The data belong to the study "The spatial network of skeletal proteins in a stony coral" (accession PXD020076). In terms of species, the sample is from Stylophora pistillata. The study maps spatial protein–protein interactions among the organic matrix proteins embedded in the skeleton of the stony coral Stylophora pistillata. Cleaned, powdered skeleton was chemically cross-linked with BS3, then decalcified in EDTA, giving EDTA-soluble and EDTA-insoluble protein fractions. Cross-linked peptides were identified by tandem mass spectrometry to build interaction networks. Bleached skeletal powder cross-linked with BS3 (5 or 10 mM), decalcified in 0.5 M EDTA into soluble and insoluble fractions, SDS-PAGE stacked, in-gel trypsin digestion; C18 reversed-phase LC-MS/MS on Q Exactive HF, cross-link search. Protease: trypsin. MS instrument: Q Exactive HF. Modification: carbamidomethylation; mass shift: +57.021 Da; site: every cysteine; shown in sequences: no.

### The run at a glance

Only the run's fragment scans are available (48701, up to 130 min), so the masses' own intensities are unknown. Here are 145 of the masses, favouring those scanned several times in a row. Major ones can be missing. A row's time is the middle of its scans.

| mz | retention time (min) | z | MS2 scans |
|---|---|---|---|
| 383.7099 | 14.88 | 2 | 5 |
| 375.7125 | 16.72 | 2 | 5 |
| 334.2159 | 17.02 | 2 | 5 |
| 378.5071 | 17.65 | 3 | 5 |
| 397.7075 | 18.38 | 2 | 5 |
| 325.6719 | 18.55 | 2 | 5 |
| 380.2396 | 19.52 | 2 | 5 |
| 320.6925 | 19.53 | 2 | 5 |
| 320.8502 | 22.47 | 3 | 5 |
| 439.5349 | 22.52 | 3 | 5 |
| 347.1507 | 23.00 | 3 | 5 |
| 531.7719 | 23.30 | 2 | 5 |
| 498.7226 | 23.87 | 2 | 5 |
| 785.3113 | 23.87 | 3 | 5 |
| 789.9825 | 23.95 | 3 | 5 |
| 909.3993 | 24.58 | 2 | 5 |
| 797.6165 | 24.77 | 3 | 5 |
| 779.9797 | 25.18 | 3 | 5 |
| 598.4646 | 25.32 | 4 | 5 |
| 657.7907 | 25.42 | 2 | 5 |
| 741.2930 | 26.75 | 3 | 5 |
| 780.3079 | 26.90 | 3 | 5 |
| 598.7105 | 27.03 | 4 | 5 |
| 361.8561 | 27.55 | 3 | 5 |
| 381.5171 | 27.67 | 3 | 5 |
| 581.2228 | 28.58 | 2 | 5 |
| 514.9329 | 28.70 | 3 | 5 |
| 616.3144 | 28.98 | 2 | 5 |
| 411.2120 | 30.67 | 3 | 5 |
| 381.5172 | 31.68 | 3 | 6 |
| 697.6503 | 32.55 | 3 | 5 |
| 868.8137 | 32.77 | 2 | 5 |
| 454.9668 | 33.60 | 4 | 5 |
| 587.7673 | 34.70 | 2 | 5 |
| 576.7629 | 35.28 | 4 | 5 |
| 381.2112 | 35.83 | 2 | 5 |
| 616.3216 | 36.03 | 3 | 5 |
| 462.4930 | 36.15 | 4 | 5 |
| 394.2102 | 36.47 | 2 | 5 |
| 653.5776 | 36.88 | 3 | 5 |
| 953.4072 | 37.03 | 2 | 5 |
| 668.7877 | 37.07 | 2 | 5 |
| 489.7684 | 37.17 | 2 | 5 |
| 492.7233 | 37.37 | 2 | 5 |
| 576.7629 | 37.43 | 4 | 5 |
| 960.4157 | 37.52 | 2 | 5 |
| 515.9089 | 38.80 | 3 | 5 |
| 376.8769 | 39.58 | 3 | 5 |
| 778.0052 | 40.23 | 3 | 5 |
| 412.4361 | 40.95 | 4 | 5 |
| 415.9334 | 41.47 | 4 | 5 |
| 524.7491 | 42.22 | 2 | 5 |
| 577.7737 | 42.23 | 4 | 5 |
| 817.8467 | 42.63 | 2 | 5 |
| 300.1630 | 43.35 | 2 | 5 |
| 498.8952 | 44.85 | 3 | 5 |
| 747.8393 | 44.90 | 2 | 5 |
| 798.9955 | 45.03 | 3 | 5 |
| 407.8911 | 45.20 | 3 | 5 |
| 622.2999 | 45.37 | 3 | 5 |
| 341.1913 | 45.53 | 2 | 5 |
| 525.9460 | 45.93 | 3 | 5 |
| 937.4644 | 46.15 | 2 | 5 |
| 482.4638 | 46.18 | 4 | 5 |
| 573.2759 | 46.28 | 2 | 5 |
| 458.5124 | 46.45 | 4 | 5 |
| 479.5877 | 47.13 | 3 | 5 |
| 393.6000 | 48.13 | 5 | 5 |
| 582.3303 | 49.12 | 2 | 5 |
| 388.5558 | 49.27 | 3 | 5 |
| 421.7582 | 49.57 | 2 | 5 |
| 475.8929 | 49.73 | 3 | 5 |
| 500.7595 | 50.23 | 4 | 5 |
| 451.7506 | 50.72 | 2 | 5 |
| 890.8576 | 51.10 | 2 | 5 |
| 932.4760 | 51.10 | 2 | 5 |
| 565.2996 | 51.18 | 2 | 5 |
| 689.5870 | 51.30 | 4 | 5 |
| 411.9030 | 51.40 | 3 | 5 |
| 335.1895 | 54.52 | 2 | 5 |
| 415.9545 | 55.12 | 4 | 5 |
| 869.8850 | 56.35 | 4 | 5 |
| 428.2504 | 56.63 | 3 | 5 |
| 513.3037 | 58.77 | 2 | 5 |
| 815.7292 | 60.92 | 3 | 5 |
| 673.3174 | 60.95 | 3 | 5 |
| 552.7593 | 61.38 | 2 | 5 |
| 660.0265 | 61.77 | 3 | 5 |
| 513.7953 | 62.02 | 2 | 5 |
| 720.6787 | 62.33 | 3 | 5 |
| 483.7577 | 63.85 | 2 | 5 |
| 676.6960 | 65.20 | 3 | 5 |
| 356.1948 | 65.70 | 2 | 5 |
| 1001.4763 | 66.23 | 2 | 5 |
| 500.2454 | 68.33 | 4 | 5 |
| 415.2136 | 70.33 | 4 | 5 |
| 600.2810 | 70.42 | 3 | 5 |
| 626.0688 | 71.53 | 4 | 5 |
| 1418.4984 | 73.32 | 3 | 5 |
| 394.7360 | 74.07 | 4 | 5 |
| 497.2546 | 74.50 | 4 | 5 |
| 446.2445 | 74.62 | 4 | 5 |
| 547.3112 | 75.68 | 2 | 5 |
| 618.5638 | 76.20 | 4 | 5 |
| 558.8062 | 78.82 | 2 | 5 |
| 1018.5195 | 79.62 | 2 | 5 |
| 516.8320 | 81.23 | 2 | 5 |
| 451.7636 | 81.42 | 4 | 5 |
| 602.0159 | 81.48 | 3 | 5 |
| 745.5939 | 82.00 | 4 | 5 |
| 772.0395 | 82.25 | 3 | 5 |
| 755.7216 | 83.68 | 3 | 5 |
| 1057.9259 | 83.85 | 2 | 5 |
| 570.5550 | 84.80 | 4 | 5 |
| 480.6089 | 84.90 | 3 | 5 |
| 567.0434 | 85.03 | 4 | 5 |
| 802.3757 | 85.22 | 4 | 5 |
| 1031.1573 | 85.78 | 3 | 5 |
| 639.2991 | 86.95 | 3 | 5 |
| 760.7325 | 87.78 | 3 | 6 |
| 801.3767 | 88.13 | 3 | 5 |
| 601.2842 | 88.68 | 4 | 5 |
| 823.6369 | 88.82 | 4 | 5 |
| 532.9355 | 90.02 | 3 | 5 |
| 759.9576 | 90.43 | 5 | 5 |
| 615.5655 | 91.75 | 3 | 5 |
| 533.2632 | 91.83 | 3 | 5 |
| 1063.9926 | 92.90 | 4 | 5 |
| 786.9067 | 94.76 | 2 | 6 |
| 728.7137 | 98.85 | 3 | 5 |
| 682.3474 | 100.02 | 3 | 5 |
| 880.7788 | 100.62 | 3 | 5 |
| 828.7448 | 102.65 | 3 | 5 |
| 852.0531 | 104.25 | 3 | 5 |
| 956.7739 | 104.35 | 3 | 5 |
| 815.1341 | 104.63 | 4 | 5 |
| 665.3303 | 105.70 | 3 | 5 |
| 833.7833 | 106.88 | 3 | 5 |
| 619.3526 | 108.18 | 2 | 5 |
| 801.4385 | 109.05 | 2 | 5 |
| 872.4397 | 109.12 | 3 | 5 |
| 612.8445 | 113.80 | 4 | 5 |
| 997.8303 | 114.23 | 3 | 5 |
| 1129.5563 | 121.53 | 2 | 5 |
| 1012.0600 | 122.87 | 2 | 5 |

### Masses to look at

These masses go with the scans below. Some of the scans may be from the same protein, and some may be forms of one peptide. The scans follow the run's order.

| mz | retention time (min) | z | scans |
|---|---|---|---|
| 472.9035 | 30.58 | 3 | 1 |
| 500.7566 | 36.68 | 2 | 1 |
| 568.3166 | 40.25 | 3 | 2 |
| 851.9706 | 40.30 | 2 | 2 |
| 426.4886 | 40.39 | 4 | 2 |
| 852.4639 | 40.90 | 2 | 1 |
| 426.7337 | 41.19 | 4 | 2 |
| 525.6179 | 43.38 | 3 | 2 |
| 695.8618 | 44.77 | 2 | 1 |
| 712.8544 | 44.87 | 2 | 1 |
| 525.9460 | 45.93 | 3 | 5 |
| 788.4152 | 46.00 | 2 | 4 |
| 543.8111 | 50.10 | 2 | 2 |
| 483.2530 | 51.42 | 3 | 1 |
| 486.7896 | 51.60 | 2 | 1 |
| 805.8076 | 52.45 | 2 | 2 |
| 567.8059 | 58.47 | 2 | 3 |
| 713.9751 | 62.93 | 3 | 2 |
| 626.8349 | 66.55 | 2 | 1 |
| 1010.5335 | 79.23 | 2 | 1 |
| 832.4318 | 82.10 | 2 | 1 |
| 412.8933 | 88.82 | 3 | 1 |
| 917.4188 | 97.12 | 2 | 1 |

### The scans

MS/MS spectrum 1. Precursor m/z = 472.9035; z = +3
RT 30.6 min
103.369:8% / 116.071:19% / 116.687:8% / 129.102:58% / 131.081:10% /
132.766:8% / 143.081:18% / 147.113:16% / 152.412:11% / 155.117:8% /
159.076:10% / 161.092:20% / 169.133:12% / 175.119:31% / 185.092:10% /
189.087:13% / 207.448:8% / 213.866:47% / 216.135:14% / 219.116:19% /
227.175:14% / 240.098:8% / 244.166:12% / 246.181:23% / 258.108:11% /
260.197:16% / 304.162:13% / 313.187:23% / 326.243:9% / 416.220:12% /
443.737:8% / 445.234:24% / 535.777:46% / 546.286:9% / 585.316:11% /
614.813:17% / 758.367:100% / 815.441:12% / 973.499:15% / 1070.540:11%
Fragment assignments:
161.092 → a2
175.119 → y1
189.087 → b2
258.108 → b3-H2O
304.162 → y2
313.187 → internal PSK
443.737 → y7²⁺
535.777 → y9²⁺
546.286 → y4
614.813 → y11²⁺
758.367 → y6
973.499 → y8
1070.540 → y9
Interpretation: STSAPSKPDIEER
Estimated confidence: confident
Competing matches: none
Protein: PC3-like endoprotease variant B (AWC38_SpisGene1692, A0A2B4SW23)

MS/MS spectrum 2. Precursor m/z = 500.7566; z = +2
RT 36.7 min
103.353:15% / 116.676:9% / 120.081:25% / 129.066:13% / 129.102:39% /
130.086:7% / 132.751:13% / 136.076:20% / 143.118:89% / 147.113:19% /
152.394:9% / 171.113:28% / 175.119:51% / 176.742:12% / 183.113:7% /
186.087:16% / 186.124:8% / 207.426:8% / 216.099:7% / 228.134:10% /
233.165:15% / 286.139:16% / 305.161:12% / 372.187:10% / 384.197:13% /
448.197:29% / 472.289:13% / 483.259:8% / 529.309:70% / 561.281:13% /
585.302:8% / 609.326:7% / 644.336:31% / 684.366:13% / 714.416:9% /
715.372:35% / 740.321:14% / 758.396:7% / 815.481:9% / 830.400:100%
Fragment assignments:
143.118 → a2
171.113 → b2
175.119 → y1
286.139 → b3
472.289 → y4
529.309 → y5
644.336 → y6
715.372 → y7
830.400 → y8
Interpretation: AVDADGPLSR
Estimated confidence: confident
Competing matches: none
Protein: ADAM10 endopeptidase (ADAM10, A0A2B4RV56)

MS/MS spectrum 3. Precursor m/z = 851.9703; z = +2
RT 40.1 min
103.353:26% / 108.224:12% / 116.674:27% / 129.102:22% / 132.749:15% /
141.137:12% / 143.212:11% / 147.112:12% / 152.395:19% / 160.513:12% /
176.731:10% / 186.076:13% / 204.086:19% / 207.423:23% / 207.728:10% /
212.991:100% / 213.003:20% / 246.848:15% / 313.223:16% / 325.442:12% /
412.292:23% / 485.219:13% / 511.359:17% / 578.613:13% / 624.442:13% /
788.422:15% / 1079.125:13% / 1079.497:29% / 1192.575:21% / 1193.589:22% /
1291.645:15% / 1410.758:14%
Fragment assignments:
129.102 → y1-H2O
147.112 → y1
313.223 → b3
412.292 → b4
511.359 → b5
624.442 → b6
1079.497 → y10
1192.575 → y11
1193.589 → y11 iso1
1291.645 → y12
Interpretation: KALVVITDNNSGTDKK
Estimated confidence: probable
Competing matches: none
Protein: Hemicentin-like protein (g11674, M1HHN9)

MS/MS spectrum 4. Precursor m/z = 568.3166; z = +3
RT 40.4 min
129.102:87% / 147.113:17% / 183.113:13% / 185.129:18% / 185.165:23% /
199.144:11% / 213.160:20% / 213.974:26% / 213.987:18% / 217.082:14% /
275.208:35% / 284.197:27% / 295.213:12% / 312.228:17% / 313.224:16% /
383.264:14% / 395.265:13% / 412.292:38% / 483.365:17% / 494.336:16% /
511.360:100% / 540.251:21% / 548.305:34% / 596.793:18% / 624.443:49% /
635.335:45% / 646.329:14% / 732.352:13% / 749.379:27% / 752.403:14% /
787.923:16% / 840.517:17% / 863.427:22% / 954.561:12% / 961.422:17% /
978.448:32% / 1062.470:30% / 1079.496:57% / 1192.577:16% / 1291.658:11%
Same neutral mass as scan 3, at another charge and at about the same time. The peaks in common include scan 3's b3, b4, b5, b6, y1, y10, y11 and y12.
Fragment assignments:
129.102 → y1-H2O
147.113 → y1
183.113 → b2-NH3
185.129 → internal AL
185.165 → internal LV-CO
199.144 → internal VV
213.160 → internal LV
217.082 → internal TD
275.208 → y2
284.197 → internal ALV
295.213 → b3-H2O
312.228 → internal LVV
313.224 → b3
383.264 → internal ALVV
395.265 → b4-NH3
412.292 → b4
483.365 → a5
494.336 → b5-NH3
511.360 → b5
540.251 → y10²⁺
548.305 → y5
596.793 → y11²⁺
624.443 → b6
635.335 → y6
646.329 → y12²⁺
732.352 → y7-NH3
749.379 → y7
752.403 → y14²⁺
787.923 → y15²⁺
840.517 → b8
863.427 → y8
954.561 → b9
961.422 → y9-NH3
978.448 → y9
1062.470 → y10-NH3
1079.496 → y10
1192.577 → y11
1291.658 → y12
Interpretation: KALVVITDNNSGTDKK
Estimated confidence: confident
Competing matches: none
Protein: Hemicentin-like protein (g11674, M1HHN9)

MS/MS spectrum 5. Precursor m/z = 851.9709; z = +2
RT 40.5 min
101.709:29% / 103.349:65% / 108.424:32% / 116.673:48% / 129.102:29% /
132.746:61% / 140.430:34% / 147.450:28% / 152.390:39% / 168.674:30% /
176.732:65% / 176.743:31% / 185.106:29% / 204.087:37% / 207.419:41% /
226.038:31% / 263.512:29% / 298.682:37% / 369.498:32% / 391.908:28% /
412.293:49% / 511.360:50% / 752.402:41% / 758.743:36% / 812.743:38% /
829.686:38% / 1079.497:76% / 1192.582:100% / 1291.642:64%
Same neutral mass as scan 4, in a different charge state and at about the same time. Shared peaks include that scan's b4, b5, y10, y11, y12 and y14²⁺.
Fragment assignments:
129.102 → y1-H2O
412.293 → b4
511.360 → b5
752.402 → y14²⁺
1079.497 → y10
1192.582 → y11
1291.642 → y12
Interpretation: KALVVITDNNSGTDKK
Estimated confidence: probable
Competing matches: none
Protein: Hemicentin-like protein (g11674, M1HHN9)

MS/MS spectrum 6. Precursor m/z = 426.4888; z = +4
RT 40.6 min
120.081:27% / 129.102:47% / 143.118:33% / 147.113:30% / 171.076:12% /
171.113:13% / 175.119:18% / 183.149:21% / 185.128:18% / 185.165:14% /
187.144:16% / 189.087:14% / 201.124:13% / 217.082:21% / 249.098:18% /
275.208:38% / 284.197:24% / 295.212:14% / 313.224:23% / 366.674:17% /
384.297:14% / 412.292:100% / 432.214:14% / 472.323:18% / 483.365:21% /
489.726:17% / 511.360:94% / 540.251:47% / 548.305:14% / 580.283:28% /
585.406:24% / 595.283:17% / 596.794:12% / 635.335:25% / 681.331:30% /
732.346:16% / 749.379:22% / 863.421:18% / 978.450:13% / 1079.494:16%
Same neutral mass as scan 3, at another charge and at about the same time. Recurring here: that scan's b3, b4, b5, y1 and y10.
Fragment assignments:
129.102 → y1-H2O
147.113 → y1
185.128 → internal AL
189.087 → internal TD-CO
217.082 → internal TD
275.208 → y2
284.197 → internal ALV
295.212 → b3-H2O
313.224 → b3
384.297 → a4
412.292 → b4
432.214 → y8²⁺
483.365 → a5
489.726 → y9²⁺
511.360 → b5
540.251 → y10²⁺
548.305 → y5
596.794 → y11²⁺
635.335 → y6
732.346 → y7-NH3
749.379 → y7
863.421 → y8
978.450 → y9
1079.494 → y10
Interpretation: KALVVITDNNSGTDKK
Estimated confidence: confident
Competing matches: none
Protein: Hemicentin-like protein (g11674, M1HHN9)

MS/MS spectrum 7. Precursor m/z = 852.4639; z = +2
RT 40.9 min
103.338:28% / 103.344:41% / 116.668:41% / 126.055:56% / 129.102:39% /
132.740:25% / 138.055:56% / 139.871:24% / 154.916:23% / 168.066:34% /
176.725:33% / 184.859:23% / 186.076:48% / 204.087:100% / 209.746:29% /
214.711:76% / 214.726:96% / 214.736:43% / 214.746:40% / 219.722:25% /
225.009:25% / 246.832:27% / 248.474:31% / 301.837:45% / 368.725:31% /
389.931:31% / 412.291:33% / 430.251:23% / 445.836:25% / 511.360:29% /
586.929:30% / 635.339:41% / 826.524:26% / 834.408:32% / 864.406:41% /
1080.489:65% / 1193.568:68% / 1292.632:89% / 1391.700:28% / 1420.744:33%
Compared with scan 4, this peptide measures about 0.99 Da heavier. Shared peaks include that scan's b4, b5 and y6. Moved by the same mass: that scan's y8 to 864.406, y10 to 1080.489, y11 to 1193.568, y12 to 1292.632.
Fragment assignments:
129.102 → y1-H2O
412.291 → b4
511.360 → b5
635.339 → y6
864.406 → y8
1080.489 → y10
1193.568 → y11
1292.632 → y12
1391.700 → y13
Interpretation: KALVVITDNN(deam)SGTDKK
Estimated confidence: likely
Competing matches: KALVVITDN(deam)NSGTDKK (unlikely)
Localization is not certain.
Protein: Hemicentin-like protein (g11674, M1HHN9)

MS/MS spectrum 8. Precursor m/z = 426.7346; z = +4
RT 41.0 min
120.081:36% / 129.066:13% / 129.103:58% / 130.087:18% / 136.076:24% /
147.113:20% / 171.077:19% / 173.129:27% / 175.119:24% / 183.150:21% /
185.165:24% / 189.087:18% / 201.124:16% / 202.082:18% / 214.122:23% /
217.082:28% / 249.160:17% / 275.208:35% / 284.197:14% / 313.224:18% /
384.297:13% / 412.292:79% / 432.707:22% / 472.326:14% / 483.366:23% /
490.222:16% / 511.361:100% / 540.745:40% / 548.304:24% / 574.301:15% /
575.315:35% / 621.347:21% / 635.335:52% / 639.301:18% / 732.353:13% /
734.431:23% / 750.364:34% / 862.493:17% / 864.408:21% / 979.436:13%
Compared with scan 4, the neutral mass is about 0.98 Da heavier. Recurring here: scan 4's b3, b4, b5, y1, y2, y5 and y6. Shifted by that mass, divided by the ion's charge: scan 4's y7 to 750.364, y8 to 864.408, y9 to 979.436, y10²⁺ to 540.745.
Fragment assignments:
129.103 → y1-H2O
130.087 → y1-NH3
147.113 → y1
189.087 → internal TD-CO
217.082 → internal TD
275.208 → y2
284.197 → internal ALV
313.224 → b3
384.297 → a4
412.292 → b4
432.707 → y8²⁺
483.366 → a5
490.222 → y9²⁺
511.361 → b5
540.745 → y10²⁺
548.304 → y5
635.335 → y6
732.353 → y7-H2O
750.364 → y7
864.408 → y8
979.436 → y9
Interpretation: KALVVITDNN(deam)SGTDKK
Estimated confidence: probable
Competing matches: none
Protein: Hemicentin-like protein (g11674, M1HHN9)

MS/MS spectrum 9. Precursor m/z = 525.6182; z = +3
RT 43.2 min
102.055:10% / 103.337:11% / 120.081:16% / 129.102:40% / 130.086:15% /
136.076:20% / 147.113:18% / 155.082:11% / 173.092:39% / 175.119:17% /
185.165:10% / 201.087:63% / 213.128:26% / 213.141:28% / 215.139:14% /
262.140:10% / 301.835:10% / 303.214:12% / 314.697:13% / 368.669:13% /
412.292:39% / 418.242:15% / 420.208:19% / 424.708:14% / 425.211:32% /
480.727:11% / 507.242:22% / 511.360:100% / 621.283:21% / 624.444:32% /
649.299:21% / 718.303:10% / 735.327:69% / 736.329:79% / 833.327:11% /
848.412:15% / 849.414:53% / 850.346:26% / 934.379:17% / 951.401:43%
Relative to scan 3, this peptide measures about 128.09 Da lighter. The peaks in common include scan 3's b4, b5, b6 and y1. Shifted by that mass: that scan's y10 to 951.401 (y9 here).
Fragment assignments:
129.102 → y1-H2O
130.086 → y1-NH3
147.113 → y1
173.092 → y3-H2O²⁺
215.139 → internal IT
262.140 → y2
412.292 → b4
420.208 → y4
507.242 → y5
511.360 → b5
621.283 → y6
624.444 → b6
718.303 → y7-NH3
735.327 → y7
833.327 → y8-NH3
850.346 → y8
934.379 → y9-NH3
951.401 → y9
Interpretation: KALVVITDNNSGTDK
Estimated confidence: confident
Competing matches: none
Protein: Hemicentin-like protein (g11674, M1HHN9)

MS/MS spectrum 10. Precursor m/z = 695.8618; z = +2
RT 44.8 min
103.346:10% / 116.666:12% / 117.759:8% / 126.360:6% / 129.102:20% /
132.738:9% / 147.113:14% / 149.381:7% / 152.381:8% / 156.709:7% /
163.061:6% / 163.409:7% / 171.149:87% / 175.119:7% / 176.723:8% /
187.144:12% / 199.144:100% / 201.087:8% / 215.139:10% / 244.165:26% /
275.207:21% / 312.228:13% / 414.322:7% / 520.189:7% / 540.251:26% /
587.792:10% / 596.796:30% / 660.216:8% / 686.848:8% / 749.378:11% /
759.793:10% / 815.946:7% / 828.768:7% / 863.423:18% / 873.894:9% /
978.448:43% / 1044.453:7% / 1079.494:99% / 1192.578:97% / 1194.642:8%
Relative to scan 3, this peptide measures about 312.22 Da lighter. Recurring here: scan 3's y1, y10 and y11. Shifted by that mass: that scan's b5 to 199.144 (b2 here), b6 to 312.228 (b3 here).
Fragment assignments:
129.102 → y1-H2O
147.113 → y1
171.149 → a2
187.144 → internal IT-CO
199.144 → b2
215.139 → internal IT
275.207 → y2
312.228 → b3
540.251 → y10²⁺
587.792 → y11-H2O²⁺
596.796 → y11²⁺
749.378 → y7
863.423 → y8
978.448 → y9
1079.494 → y10
1192.578 → y11
Interpretation: VVITDNNSGTDKK
Estimated confidence: confident
Competing matches: none
Protein: Hemicentin-like protein (g11674, M1HHN9)

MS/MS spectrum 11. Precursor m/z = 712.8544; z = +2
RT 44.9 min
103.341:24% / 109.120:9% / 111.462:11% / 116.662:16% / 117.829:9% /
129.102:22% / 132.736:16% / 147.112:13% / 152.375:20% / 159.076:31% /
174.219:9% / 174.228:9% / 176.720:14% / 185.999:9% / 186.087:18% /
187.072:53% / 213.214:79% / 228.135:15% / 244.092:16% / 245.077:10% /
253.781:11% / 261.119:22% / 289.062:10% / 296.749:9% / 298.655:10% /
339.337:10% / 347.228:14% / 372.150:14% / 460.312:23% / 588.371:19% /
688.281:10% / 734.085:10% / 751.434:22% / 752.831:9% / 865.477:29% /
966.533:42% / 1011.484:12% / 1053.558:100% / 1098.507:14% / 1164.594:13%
Fragment assignments:
129.102 → y1-H2O
147.112 → y1
159.076 → a2
186.087 → internal GQ
187.072 → b2
244.092 → b3
347.228 → y3
372.150 → b4
460.312 → y4
588.371 → y5
751.434 → y6
865.477 → y7
966.533 → y8
1053.558 → y9
1164.594 → y10-NH3
Interpretation: DAGQSTNYQLTVK
Estimated confidence: confident
Competing matches: none
Protein: Uncharacterized protein (AWC38_SpisGene1831, A0A2B4SXL5)

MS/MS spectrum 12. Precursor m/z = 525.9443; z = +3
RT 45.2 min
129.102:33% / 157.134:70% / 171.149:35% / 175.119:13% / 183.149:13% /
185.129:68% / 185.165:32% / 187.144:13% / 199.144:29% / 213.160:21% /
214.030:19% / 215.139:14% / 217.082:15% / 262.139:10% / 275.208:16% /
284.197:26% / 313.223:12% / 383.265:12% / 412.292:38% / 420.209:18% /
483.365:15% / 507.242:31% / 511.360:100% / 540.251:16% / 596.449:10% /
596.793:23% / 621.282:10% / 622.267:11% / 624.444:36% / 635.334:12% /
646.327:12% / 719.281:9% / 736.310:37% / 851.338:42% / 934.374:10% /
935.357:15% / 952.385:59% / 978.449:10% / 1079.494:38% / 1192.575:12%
Against scan 9, the neutral mass is about 0.98 Da heavier. Shared peaks include scan 9's b4, b5, b6, y2, y4 and y5. Moved by the same mass: that scan's y6 to 622.267, y7 to 736.310, y8 to 851.338, y9 to 952.385.
Fragment assignments:
129.102 → y1-H2O
157.134 → internal AL-CO
171.149 → internal VV-CO
185.129 → internal AL
185.165 → internal LV-CO
187.144 → internal IT-CO
199.144 → internal VV
213.160 → internal LV
215.139 → internal IT
217.082 → internal TD
262.139 → y2
284.197 → internal ALV
313.223 → b3
383.265 → internal ALVV
412.292 → b4
420.209 → y4
483.365 → a5
507.242 → y5
511.360 → b5
596.449 → a6
622.267 → y6
624.444 → b6
719.281 → y7-NH3
736.310 → y7
851.338 → y8
934.374 → y9-H2O
935.357 → y9-NH3
952.385 → y9
Interpretation: KALVVITDNN(deam)SGTDK
Estimated confidence: possible
Competing matches: KALVVITDN(deam)NSGTDK (possible)
Localization is not certain.
Protein: Hemicentin-like protein (g11674, M1HHN9)

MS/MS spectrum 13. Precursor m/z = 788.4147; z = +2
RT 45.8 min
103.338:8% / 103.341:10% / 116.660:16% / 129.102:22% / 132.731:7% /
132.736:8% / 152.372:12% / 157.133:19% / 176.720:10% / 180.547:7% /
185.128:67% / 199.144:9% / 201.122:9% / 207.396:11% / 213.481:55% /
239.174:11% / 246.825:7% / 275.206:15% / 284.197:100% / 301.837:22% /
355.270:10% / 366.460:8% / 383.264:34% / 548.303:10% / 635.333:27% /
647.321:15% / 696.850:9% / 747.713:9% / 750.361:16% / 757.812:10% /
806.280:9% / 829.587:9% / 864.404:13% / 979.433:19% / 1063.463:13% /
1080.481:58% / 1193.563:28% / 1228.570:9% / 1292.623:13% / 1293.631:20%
Against scan 8, the neutral mass is about 128.09 Da lighter. Recurring here: scan 8's y2, y5, y6, y7, y8 and y9. Moved by the same mass: that scan's b3 to 185.128 (b2 here), b4 to 284.197 (b3 here), b5 to 383.264 (b4 here).
Fragment assignments:
129.102 → y1-H2O
157.133 → a2
185.128 → b2
199.144 → internal VV
275.206 → y2
284.197 → b3
355.270 → a4
383.264 → b4
548.303 → y5
635.333 → y6
750.361 → y7
864.404 → y8
979.433 → y9
1080.481 → y10
1193.563 → y11
1292.623 → y12
1293.631 → y12 iso1
Interpretation: ALVVITDNN(deam)SGTDKK
Estimated confidence: probable
Competing matches: none
Protein: Hemicentin-like protein (g11674, M1HHN9)

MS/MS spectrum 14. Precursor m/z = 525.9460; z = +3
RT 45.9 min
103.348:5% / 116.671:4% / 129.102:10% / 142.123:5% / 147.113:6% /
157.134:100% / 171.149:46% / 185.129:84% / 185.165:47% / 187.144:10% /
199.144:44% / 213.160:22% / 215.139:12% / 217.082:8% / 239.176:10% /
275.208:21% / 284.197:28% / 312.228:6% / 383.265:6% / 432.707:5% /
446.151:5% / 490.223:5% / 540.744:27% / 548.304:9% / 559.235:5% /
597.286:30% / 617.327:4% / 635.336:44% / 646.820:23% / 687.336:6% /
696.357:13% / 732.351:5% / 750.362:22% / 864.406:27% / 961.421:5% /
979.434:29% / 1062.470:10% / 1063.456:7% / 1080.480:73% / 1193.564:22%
The same neutral mass as scan 13, at another charge and at about the same time. Shared peaks include scan 13's y2, y5, y6, y7, y8, y9, y10 and y11.
Fragment assignments:
129.102 → y1-H2O
147.113 → y1
157.134 → a2
171.149 → internal VV-CO
185.129 → b2
185.165 → internal LV-CO
187.144 → internal IT-CO
199.144 → internal VV
213.160 → internal LV
215.139 → internal IT
217.082 → internal TD
275.208 → y2
284.197 → b3
312.228 → internal LVV
383.265 → b4
432.707 → y8²⁺
446.151 → internal TDNN(deam)
490.223 → y9²⁺
540.744 → y10²⁺
548.304 → y5
597.286 → y11²⁺
617.327 → y6-H2O
635.336 → y6
646.820 → y12²⁺
696.357 → y13²⁺
732.351 → y7-H2O
750.362 → y7
864.406 → y8
961.421 → y9-H2O
979.434 → y9
1062.470 → y10-H2O
1063.456 → y10-NH3
1080.480 → y10
1193.564 → y11
Interpretation: ALVVITDNN(deam)SGTDKK
Estimated confidence: confident
Competing matches: none
Protein: Hemicentin-like protein (g11674, M1HHN9)

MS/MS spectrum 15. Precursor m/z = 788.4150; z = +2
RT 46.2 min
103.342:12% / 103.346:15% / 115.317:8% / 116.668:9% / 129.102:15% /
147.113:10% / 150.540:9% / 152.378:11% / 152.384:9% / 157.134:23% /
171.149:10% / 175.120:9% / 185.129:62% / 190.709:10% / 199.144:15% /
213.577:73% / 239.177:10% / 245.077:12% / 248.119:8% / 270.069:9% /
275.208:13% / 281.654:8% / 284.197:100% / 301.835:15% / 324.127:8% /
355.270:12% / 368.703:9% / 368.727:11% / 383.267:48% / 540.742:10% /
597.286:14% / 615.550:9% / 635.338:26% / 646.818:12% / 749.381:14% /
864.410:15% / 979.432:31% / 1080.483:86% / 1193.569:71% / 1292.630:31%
The same precursor as scan 13 and at about the same time. A modification may sit on another residue here, which would move the fragments between the two sites. The peaks in common include scan 13's b4, y2, y6, y8, y9, y10, y11 and y12.
Fragment assignments:
129.102 → y1-H2O
147.113 → y1
157.134 → a2
171.149 → internal VV-CO
185.129 → b2
199.144 → internal VV
275.208 → y2
284.197 → b3
355.270 → a4
383.267 → b4
540.742 → y10²⁺
597.286 → y11²⁺
635.338 → y6
646.818 → y12²⁺
749.381 → y7
864.410 → y8
979.432 → y9
1080.483 → y10
1193.569 → y11
1292.630 → y12
Interpretation: ALVVITDN(deam)NSGTDKK
Estimated confidence: probable
Competing matches: none
Protein: Hemicentin-like protein (g11674, M1HHN9)

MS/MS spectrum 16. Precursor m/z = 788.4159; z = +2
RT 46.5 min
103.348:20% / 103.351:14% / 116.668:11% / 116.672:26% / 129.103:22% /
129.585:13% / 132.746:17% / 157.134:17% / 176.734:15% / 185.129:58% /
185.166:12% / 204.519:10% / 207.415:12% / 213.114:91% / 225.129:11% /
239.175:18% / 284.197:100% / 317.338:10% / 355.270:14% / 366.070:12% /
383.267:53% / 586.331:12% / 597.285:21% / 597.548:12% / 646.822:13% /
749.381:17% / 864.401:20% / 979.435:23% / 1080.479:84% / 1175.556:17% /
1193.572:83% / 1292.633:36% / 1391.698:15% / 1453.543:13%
The same neutral mass as scan 14, at another charge. A modification may sit on another residue here, which would move the fragments between the two sites. Shared peaks include scan 14's b3, b4, y8, y9, y10, y11, y11²⁺ and y12²⁺.
Fragment assignments:
129.103 → y1-H2O
157.134 → a2
185.129 → b2
284.197 → b3
355.270 → a4
383.267 → b4
597.285 → y11²⁺
646.822 → y12²⁺
749.381 → y7
864.401 → y8
979.435 → y9
1080.479 → y10
1175.556 → y11-H2O
1193.572 → y11
1292.633 → y12
1391.698 → y13
Interpretation: ALVVITDN(deam)NSGTDKK
Estimated confidence: confident
Competing matches: none
Protein: Hemicentin-like protein (g11674, M1HHN9)

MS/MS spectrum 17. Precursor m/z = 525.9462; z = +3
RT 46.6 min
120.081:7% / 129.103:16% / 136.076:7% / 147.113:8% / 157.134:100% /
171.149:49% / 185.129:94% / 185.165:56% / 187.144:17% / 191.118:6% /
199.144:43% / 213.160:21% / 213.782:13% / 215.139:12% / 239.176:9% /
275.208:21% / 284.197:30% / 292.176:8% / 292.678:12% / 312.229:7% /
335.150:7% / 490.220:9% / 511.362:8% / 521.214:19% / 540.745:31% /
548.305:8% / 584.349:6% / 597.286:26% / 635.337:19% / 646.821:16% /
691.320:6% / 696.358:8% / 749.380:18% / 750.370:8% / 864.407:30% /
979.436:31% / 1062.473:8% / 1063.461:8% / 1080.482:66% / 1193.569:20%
The same neutral mass as scan 16, in a different charge state and at about the same time. The peaks in common include scan 16's b3, y7, y8, y9, y10, y11, y11²⁺ and y12²⁺.
Fragment assignments:
129.103 → y1-H2O
147.113 → y1
157.134 → a2
171.149 → internal VV-CO
185.129 → b2
185.165 → internal LV-CO
187.144 → internal IT-CO
199.144 → internal VV
213.160 → internal LV
215.139 → internal IT
275.208 → y2
284.197 → b3
312.229 → internal LVV
490.220 → y9²⁺
540.745 → y10²⁺
548.305 → y5
597.286 → y11²⁺
635.337 → y6
646.821 → y12²⁺
696.358 → y13²⁺
749.380 → y7
864.407 → y8
979.436 → y9
1062.473 → y10-H2O
1063.461 → y10-NH3
1080.482 → y10
1193.569 → y11
Interpretation: ALVVITDN(deam)NSGTDKK
Estimated confidence: likely
Competing matches: ALVVITDNN(deam)SGTDKK (unlikely)
Localization is not certain.
Protein: Hemicentin-like protein (g11674, M1HHN9)

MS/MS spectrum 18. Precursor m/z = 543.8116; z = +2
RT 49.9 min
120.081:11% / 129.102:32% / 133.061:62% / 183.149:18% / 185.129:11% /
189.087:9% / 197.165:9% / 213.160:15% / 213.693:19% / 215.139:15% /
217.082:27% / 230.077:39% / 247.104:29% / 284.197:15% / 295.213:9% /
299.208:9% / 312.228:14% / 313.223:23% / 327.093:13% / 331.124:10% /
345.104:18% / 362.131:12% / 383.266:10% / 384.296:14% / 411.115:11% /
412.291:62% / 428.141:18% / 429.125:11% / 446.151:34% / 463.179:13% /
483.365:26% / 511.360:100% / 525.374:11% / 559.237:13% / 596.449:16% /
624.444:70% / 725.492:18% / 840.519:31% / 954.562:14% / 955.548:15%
Compared with scan 9, the neutral mass is about 488.22 Da lighter. The peaks in common include scan 9's b4, b5 and b6. Moved by the same mass: scan 9's y6 to 133.061 (y1 here), y7 to 247.104 (y2 here), y8 to 362.131 (y3 here), y9 to 463.179 (y4 here).
Fragment assignments:
133.061 → y1
185.129 → internal AL
189.087 → internal TD-CO
213.160 → internal LV
215.139 → internal IT
217.082 → internal TD
230.077 → y2-NH3
247.104 → y2
284.197 → internal ALV
295.213 → b3-H2O
312.228 → internal LVV
313.223 → b3
331.124 → internal TDN
345.104 → y3-NH3
362.131 → y3
383.266 → internal ALVV
384.296 → a4
412.291 → b4
446.151 → y4-NH3
463.179 → y4
483.365 → a5
511.360 → b5
559.237 → y5-NH3
596.449 → a6
624.444 → b6
725.492 → b7
840.519 → b8
954.562 → b9
Interpretation: KALVVITDNN
Estimated confidence: confident
Competing matches: none
Protein: Hemicentin-like protein (g11674, M1HHN9)

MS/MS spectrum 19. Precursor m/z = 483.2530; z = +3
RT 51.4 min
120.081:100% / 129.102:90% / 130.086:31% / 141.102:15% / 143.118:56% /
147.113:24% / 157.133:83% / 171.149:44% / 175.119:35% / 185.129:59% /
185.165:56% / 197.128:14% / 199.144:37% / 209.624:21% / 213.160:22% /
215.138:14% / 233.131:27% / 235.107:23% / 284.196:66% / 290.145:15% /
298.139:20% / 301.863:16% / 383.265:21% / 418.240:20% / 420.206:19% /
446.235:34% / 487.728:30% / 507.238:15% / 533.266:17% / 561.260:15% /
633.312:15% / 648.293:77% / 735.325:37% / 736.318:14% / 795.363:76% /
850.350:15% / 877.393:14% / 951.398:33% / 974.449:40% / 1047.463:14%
Fragment assignments:
129.102 → y1-H2O
130.086 → y1-NH3
147.113 → y1
157.133 → a2
185.129 → b2
284.196 → b3
383.265 → b4
420.206 → y4
507.238 → y5
735.325 → y7
850.350 → y8
951.398 → y9
1047.463 → y10-NH3
Interpretation: ALVVITDNNSGTDK with an M+1 precursor
Estimated confidence: confident
Competing matches: none
Protein: Hemicentin-like protein (g11674, M1HHN9)

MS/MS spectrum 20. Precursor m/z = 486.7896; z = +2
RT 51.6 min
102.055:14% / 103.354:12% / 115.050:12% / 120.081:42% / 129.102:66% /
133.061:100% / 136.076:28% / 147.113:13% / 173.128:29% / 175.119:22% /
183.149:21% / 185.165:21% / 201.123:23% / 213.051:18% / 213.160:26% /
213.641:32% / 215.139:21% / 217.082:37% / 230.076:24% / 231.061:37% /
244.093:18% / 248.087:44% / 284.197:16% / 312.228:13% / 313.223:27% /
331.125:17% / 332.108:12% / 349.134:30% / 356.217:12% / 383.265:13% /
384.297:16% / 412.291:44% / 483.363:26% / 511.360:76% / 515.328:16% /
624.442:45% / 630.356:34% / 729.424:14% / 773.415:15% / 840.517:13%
Against scan 18, the neutral mass is about 114.04 Da lighter. The peaks in common include that scan's b3, b4, b5, b6, b8 and y1. Moved by the same mass: scan 18's y3 to 248.087 (y2 here), y4 to 349.134 (y3 here).
Fragment assignments:
115.050 → y1-H2O
133.061 → y1
185.165 → internal LV-CO
213.160 → internal LV
215.139 → internal IT
217.082 → internal TD
230.076 → y2-H2O
231.061 → y2-NH3
248.087 → y2
284.197 → internal ALV
312.228 → internal LVV
313.223 → b3
331.125 → y3-H2O
332.108 → y3-NH3
349.134 → y3
383.265 → internal ALVV
384.297 → a4
412.291 → b4
483.363 → a5
511.360 → b5
624.442 → b6
840.517 → b8
Interpretation: KALVVITDN
Estimated confidence: confident
Competing matches: none
Protein: Hemicentin-like protein (g11674, M1HHN9)

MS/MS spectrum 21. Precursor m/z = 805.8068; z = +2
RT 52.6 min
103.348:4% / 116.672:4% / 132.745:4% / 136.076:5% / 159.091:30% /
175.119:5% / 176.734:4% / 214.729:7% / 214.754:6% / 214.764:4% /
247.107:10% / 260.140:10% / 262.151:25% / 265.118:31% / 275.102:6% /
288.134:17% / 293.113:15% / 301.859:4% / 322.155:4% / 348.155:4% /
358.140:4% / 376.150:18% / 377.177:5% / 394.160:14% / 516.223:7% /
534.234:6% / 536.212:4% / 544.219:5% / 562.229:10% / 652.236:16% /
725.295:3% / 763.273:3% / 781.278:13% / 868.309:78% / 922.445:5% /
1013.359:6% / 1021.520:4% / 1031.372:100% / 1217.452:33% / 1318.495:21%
Fragment assignments:
136.076 → imm Y
159.091 → imm W
175.119 → y1
260.140 → internal TW-CO
262.151 → y2
265.118 → a2
275.102 → b2-H2O
288.134 → internal TW
293.113 → b2
376.150 → b3-H2O
377.177 → y3
394.160 → b3
562.229 → b4-H2O
652.236 → y5
725.295 → b5-H2O
763.273 → y6-H2O
781.278 → y6
868.309 → y7
1013.359 → y8-H2O
1031.372 → y8
1217.452 → y9
1318.495 → y10
Interpretation: EYTWYSECDDSR
Estimated confidence: confident
Competing matches: none
Protein: Uncharacterized protein (AWC38_SpisGene21285, A0A2B4RBM7)

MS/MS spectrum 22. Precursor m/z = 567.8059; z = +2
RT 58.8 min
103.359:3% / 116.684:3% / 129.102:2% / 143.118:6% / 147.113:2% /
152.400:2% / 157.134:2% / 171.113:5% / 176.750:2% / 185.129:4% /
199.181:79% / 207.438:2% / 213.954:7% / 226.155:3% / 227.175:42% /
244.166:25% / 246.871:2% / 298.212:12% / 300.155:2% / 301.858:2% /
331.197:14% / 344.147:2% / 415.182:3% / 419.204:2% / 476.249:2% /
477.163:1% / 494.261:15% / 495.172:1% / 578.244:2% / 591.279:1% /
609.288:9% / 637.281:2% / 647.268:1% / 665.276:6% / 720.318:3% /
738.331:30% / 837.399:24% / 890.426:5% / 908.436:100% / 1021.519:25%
Fragment assignments: -
Interpretation: not identified

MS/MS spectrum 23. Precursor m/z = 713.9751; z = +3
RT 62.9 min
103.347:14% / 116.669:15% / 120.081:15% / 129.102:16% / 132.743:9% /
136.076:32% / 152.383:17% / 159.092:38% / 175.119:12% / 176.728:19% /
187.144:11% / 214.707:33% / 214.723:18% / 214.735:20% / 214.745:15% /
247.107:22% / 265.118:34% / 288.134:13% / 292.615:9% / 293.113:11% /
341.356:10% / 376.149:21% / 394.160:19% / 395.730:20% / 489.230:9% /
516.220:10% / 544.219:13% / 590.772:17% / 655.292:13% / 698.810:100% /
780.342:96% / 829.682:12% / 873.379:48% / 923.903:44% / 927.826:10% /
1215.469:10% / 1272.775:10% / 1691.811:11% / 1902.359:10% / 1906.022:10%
Fragment assignments:
136.076 → imm Y
159.092 → imm W
175.119 → y1
265.118 → a2
288.134 → internal TW
293.113 → b2
376.149 → b3-H2O
394.160 → b3
395.730 → y7²⁺
590.772 → y10²⁺
655.292 → y11²⁺
698.810 → y12²⁺
780.342 → y13²⁺
873.379 → y14²⁺
923.903 → y15²⁺
Interpretation: EYTWYSECDDSRLTSAR with an M+1 precursor
Estimated confidence: confident
Competing matches: none
Protein: Uncharacterized protein (AWC38_SpisGene21285, A0A2B4RBM7)

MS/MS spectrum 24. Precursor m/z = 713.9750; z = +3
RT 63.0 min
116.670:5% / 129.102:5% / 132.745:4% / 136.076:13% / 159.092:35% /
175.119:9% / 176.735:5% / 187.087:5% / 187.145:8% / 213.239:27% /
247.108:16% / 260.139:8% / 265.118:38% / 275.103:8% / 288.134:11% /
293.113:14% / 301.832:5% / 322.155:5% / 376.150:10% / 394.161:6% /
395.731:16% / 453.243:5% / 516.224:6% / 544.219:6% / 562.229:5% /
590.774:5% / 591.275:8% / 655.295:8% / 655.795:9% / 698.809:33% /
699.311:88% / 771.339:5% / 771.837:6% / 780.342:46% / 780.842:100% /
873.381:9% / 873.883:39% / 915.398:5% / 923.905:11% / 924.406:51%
Fragment assignments:
136.076 → imm Y
159.092 → imm W
175.119 → y1
260.139 → internal TW-CO
265.118 → a2
275.103 → b2-H2O
288.134 → internal TW
293.113 → b2
376.150 → b3-H2O
394.161 → b3
395.731 → y7²⁺
453.243 → y8²⁺
562.229 → b4-H2O
590.774 → y10²⁺
591.275 → y10²⁺ iso1
655.295 → y11²⁺
655.795 → y11²⁺ iso1
698.809 → y12²⁺
699.311 → y12²⁺ iso1
771.339 → y13-H2O²⁺
771.837 → y13-H2O²⁺ iso1
780.342 → y13²⁺
780.842 → y13²⁺ iso1
873.381 → y14²⁺
873.883 → y14²⁺ iso1
915.398 → y15-NH3²⁺
923.905 → y15²⁺
924.406 → y15²⁺ iso1
Interpretation: EYTWYSECDDSRLTSAR with an M+1 precursor
Estimated confidence: confident
Competing matches: none
Protein: Uncharacterized protein (AWC38_SpisGene21285, A0A2B4RBM7)

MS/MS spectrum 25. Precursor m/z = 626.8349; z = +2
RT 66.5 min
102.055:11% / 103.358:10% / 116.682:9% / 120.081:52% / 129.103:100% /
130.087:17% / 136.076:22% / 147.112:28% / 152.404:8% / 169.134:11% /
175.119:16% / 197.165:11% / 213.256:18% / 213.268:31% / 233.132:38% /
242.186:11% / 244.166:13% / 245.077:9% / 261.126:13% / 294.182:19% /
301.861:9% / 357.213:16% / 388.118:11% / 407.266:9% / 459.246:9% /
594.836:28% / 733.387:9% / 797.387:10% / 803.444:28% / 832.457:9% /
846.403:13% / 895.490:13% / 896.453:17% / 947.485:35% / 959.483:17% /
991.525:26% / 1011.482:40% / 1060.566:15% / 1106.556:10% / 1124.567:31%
Fragment assignments:
102.055 → imm E
120.081 → imm F
129.103 → y1-H2O
130.087 → y1-NH3
147.112 → y1
242.186 → b2
294.182 → y2
357.213 → b3
407.266 → y3
594.836 → precursor-CH4SO²⁺
733.387 → y6-CH4SO
797.387 → y6
832.457 → y7-CH4SO
846.403 → b7
895.490 → b8-CH4SO
896.453 → y7
947.485 → y8-CH4SO
959.483 → b8
1011.482 → y8
1060.566 → y9-CH4SO
1106.556 → b9
1124.567 → y9
Interpretation: KLDVM(ox)ENIFK
Estimated confidence: confident
Competing matches: none
Protein: Uncharacterized protein (AWC38_SpisGene21285, A0A2B4RBM7)

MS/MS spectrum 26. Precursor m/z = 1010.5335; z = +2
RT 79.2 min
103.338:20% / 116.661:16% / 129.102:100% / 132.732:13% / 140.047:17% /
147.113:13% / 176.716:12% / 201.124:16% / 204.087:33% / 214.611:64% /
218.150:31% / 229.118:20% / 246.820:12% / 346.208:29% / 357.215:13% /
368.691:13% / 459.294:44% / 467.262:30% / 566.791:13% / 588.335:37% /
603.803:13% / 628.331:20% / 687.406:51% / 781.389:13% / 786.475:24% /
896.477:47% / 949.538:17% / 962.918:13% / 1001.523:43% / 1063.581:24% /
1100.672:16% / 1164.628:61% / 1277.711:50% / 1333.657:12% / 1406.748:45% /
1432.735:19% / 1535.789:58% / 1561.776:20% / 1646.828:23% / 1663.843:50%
Fragment assignments:
129.102 → y1-H2O
147.113 → y1
201.124 → a2
218.150 → y2
229.118 → b2
346.208 → y3
357.215 → b3
459.294 → y4
467.262 → b4-H2O
588.335 → y5
687.406 → y6
781.389 → b13²⁺
786.475 → y7
896.477 → y15²⁺
949.538 → y8
1001.523 → precursor-H2O²⁺
1063.581 → y9
1164.628 → y10
1277.711 → y11
1333.657 → b11
1406.748 → y12
1432.735 → b12
1535.789 → y13
1561.776 → b13
1646.828 → y14-NH3
1663.843 → y14
Interpretation: EVKQEELTNYVVEIQAK
Estimated confidence: confident
Competing matches: none
Protein: Contactin-1 (CNTN1, A0A2B4R631)

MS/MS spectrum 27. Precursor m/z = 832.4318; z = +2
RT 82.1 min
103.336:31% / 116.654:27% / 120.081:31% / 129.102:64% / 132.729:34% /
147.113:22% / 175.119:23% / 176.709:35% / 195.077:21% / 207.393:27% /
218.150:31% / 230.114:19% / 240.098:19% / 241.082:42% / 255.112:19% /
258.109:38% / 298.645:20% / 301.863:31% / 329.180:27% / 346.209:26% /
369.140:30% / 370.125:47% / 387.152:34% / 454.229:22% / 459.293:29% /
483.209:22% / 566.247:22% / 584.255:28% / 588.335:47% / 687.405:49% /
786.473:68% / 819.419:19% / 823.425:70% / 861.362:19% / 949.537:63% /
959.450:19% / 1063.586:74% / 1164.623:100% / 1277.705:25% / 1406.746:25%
Compared with scan 26, the neutral mass is about 356.20 Da lighter. The peaks in common include that scan's y5, y6, y7, y8, y9, y10, y11 and y12.
Fragment assignments:
129.102 → y1-H2O
147.113 → y1
218.150 → y2
230.114 → a2
240.098 → b2-H2O
241.082 → b2-NH3
258.109 → b2
329.180 → y3-NH3
346.209 → y3
369.140 → b3-H2O
370.125 → b3-NH3
387.152 → b3
459.293 → y4
483.209 → b4-NH3
584.255 → b5-NH3
588.335 → y5
687.405 → y6
786.473 → y7
823.425 → precursor-H2O²⁺
861.362 → b7-NH3
949.537 → y8
959.450 → b8-H2O
1063.586 → y9
1164.623 → y10
1277.705 → y11
1406.746 → y12
Interpretation: QEELTNYVVEIQAK
Estimated confidence: confident
Competing matches: none
Protein: Contactin-1 (CNTN1, A0A2B4R631)

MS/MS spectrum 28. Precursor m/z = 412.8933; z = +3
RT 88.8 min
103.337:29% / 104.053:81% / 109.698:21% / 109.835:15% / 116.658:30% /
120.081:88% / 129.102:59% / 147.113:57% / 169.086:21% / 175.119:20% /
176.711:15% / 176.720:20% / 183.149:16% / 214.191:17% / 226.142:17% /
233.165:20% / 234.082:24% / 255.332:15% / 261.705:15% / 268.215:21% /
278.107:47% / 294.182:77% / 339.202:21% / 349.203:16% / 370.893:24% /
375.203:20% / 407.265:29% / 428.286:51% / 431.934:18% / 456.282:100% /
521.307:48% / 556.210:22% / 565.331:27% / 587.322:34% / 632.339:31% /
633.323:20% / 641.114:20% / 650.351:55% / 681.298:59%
Compared with scan 25, the neutral mass is about 16.00 Da lighter. The peaks in common include that scan's y1, y2 and y3.
Fragment assignments:
104.053 → imm M
120.081 → imm F
129.102 → y1-H2O
147.113 → y1
214.191 → a2
294.182 → y2
339.202 → b3-H2O
375.203 → internal NIF
407.265 → y3
428.286 → a4
456.282 → b4
521.307 → y4
587.322 → b5
632.339 → y5-H2O
633.323 → y5-NH3
650.351 → y5
Interpretation: KLDVMENIFK
Estimated confidence: confident
Competing matches: none
Protein: Uncharacterized protein (AWC38_SpisGene21285, A0A2B4RBM7)

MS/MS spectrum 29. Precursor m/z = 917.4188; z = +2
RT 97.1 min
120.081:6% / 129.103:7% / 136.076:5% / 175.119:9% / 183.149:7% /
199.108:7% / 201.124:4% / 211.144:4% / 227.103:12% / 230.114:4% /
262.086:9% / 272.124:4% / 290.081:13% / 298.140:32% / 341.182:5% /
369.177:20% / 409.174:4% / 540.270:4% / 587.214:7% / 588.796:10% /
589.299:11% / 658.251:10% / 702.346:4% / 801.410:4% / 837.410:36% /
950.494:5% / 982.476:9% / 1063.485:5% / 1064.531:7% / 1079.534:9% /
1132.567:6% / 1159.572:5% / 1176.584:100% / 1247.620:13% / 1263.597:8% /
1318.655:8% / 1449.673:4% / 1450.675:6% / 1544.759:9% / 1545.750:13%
Fragment assignments: -
Interpretation: none found

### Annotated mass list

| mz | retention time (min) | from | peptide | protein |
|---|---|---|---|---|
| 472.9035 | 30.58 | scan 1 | STSAPSKPDIEER | PC3-like endoprotease variant B (A0A2B4SW23) |
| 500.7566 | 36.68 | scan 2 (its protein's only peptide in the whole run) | AVDADGPLSR | ADAM10 (rests on one peptide) |
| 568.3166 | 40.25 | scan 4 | KALVVITDNNSGTDKK | Hemicentin-like protein (M1HHN9) |
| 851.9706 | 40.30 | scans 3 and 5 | KALVVITDNNSGTDKK | Hemicentin-like protein (M1HHN9) |
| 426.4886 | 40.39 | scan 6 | KALVVITDNNSGTDKK | Hemicentin-like protein (M1HHN9) |
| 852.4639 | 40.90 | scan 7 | KALVVITDNN(deam)SGTDKK (site uncertain) | Hemicentin-like protein (M1HHN9) |
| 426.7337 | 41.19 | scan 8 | KALVVITDNN(deam)SGTDKK | Hemicentin-like protein (M1HHN9) |
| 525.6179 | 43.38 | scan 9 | KALVVITDNNSGTDK | Hemicentin-like protein (M1HHN9) |
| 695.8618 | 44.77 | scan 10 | VVITDNNSGTDKK | Hemicentin-like protein (M1HHN9) |
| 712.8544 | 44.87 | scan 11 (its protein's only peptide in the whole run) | DAGQSTNYQLTVK | Uncharacterized protein (A0A2B4SXL5) (rests on one peptide) |
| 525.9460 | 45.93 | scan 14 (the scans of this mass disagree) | ALVVITDNN(deam)SGTDKK | Hemicentin-like protein (M1HHN9) |
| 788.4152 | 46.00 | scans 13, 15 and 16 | ALVVITDN(deam)NSGTDKK | Hemicentin-like protein (M1HHN9) |
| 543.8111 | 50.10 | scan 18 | KALVVITDNN | Hemicentin-like protein (M1HHN9) |
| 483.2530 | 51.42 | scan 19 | ALVVITDNNSGTDK with an M+1 precursor | Hemicentin-like protein (M1HHN9) |
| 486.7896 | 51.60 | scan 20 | KALVVITDN | Hemicentin-like protein (M1HHN9) |
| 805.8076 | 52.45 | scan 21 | EYTWYSECDDSR | Uncharacterized protein (A0A2B4RBM7) |
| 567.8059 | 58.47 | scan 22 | unlabelled | - |
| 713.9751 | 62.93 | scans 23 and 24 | EYTWYSECDDSRLTSAR with an M+1 precursor | Uncharacterized protein (A0A2B4RBM7) |
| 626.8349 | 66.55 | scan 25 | KLDVM(ox)ENIFK | Uncharacterized protein (A0A2B4RBM7) |
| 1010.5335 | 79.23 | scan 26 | EVKQEELTNYVVEIQAK | CNTN1 |
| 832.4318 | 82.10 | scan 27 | QEELTNYVVEIQAK | CNTN1 |
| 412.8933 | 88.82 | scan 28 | KLDVMENIFK | Uncharacterized protein (A0A2B4RBM7) |
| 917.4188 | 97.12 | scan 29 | unlabelled | - |

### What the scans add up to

- Scans 3, 4, 5, 6, 7, 8, 9, 10, 12, 13, 14, 15, 16, 17, 18, 19 and 20: 7 peptides of Hemicentin-like protein (g11674, M1HHN9). These scans cover residues 385-400 of its 424 residues.
- Scans 21, 23, 24, 25 and 28: 3 peptides of Uncharacterized protein (AWC38_SpisGene21285, A0A2B4RBM7). These scans cover residues 154-180 of its 620 residues.
- Scans 26 and 27: 2 peptides of Contactin-1 (CNTN1, A0A2B4R631). These scans cover residues 16-32 of its 371 residues.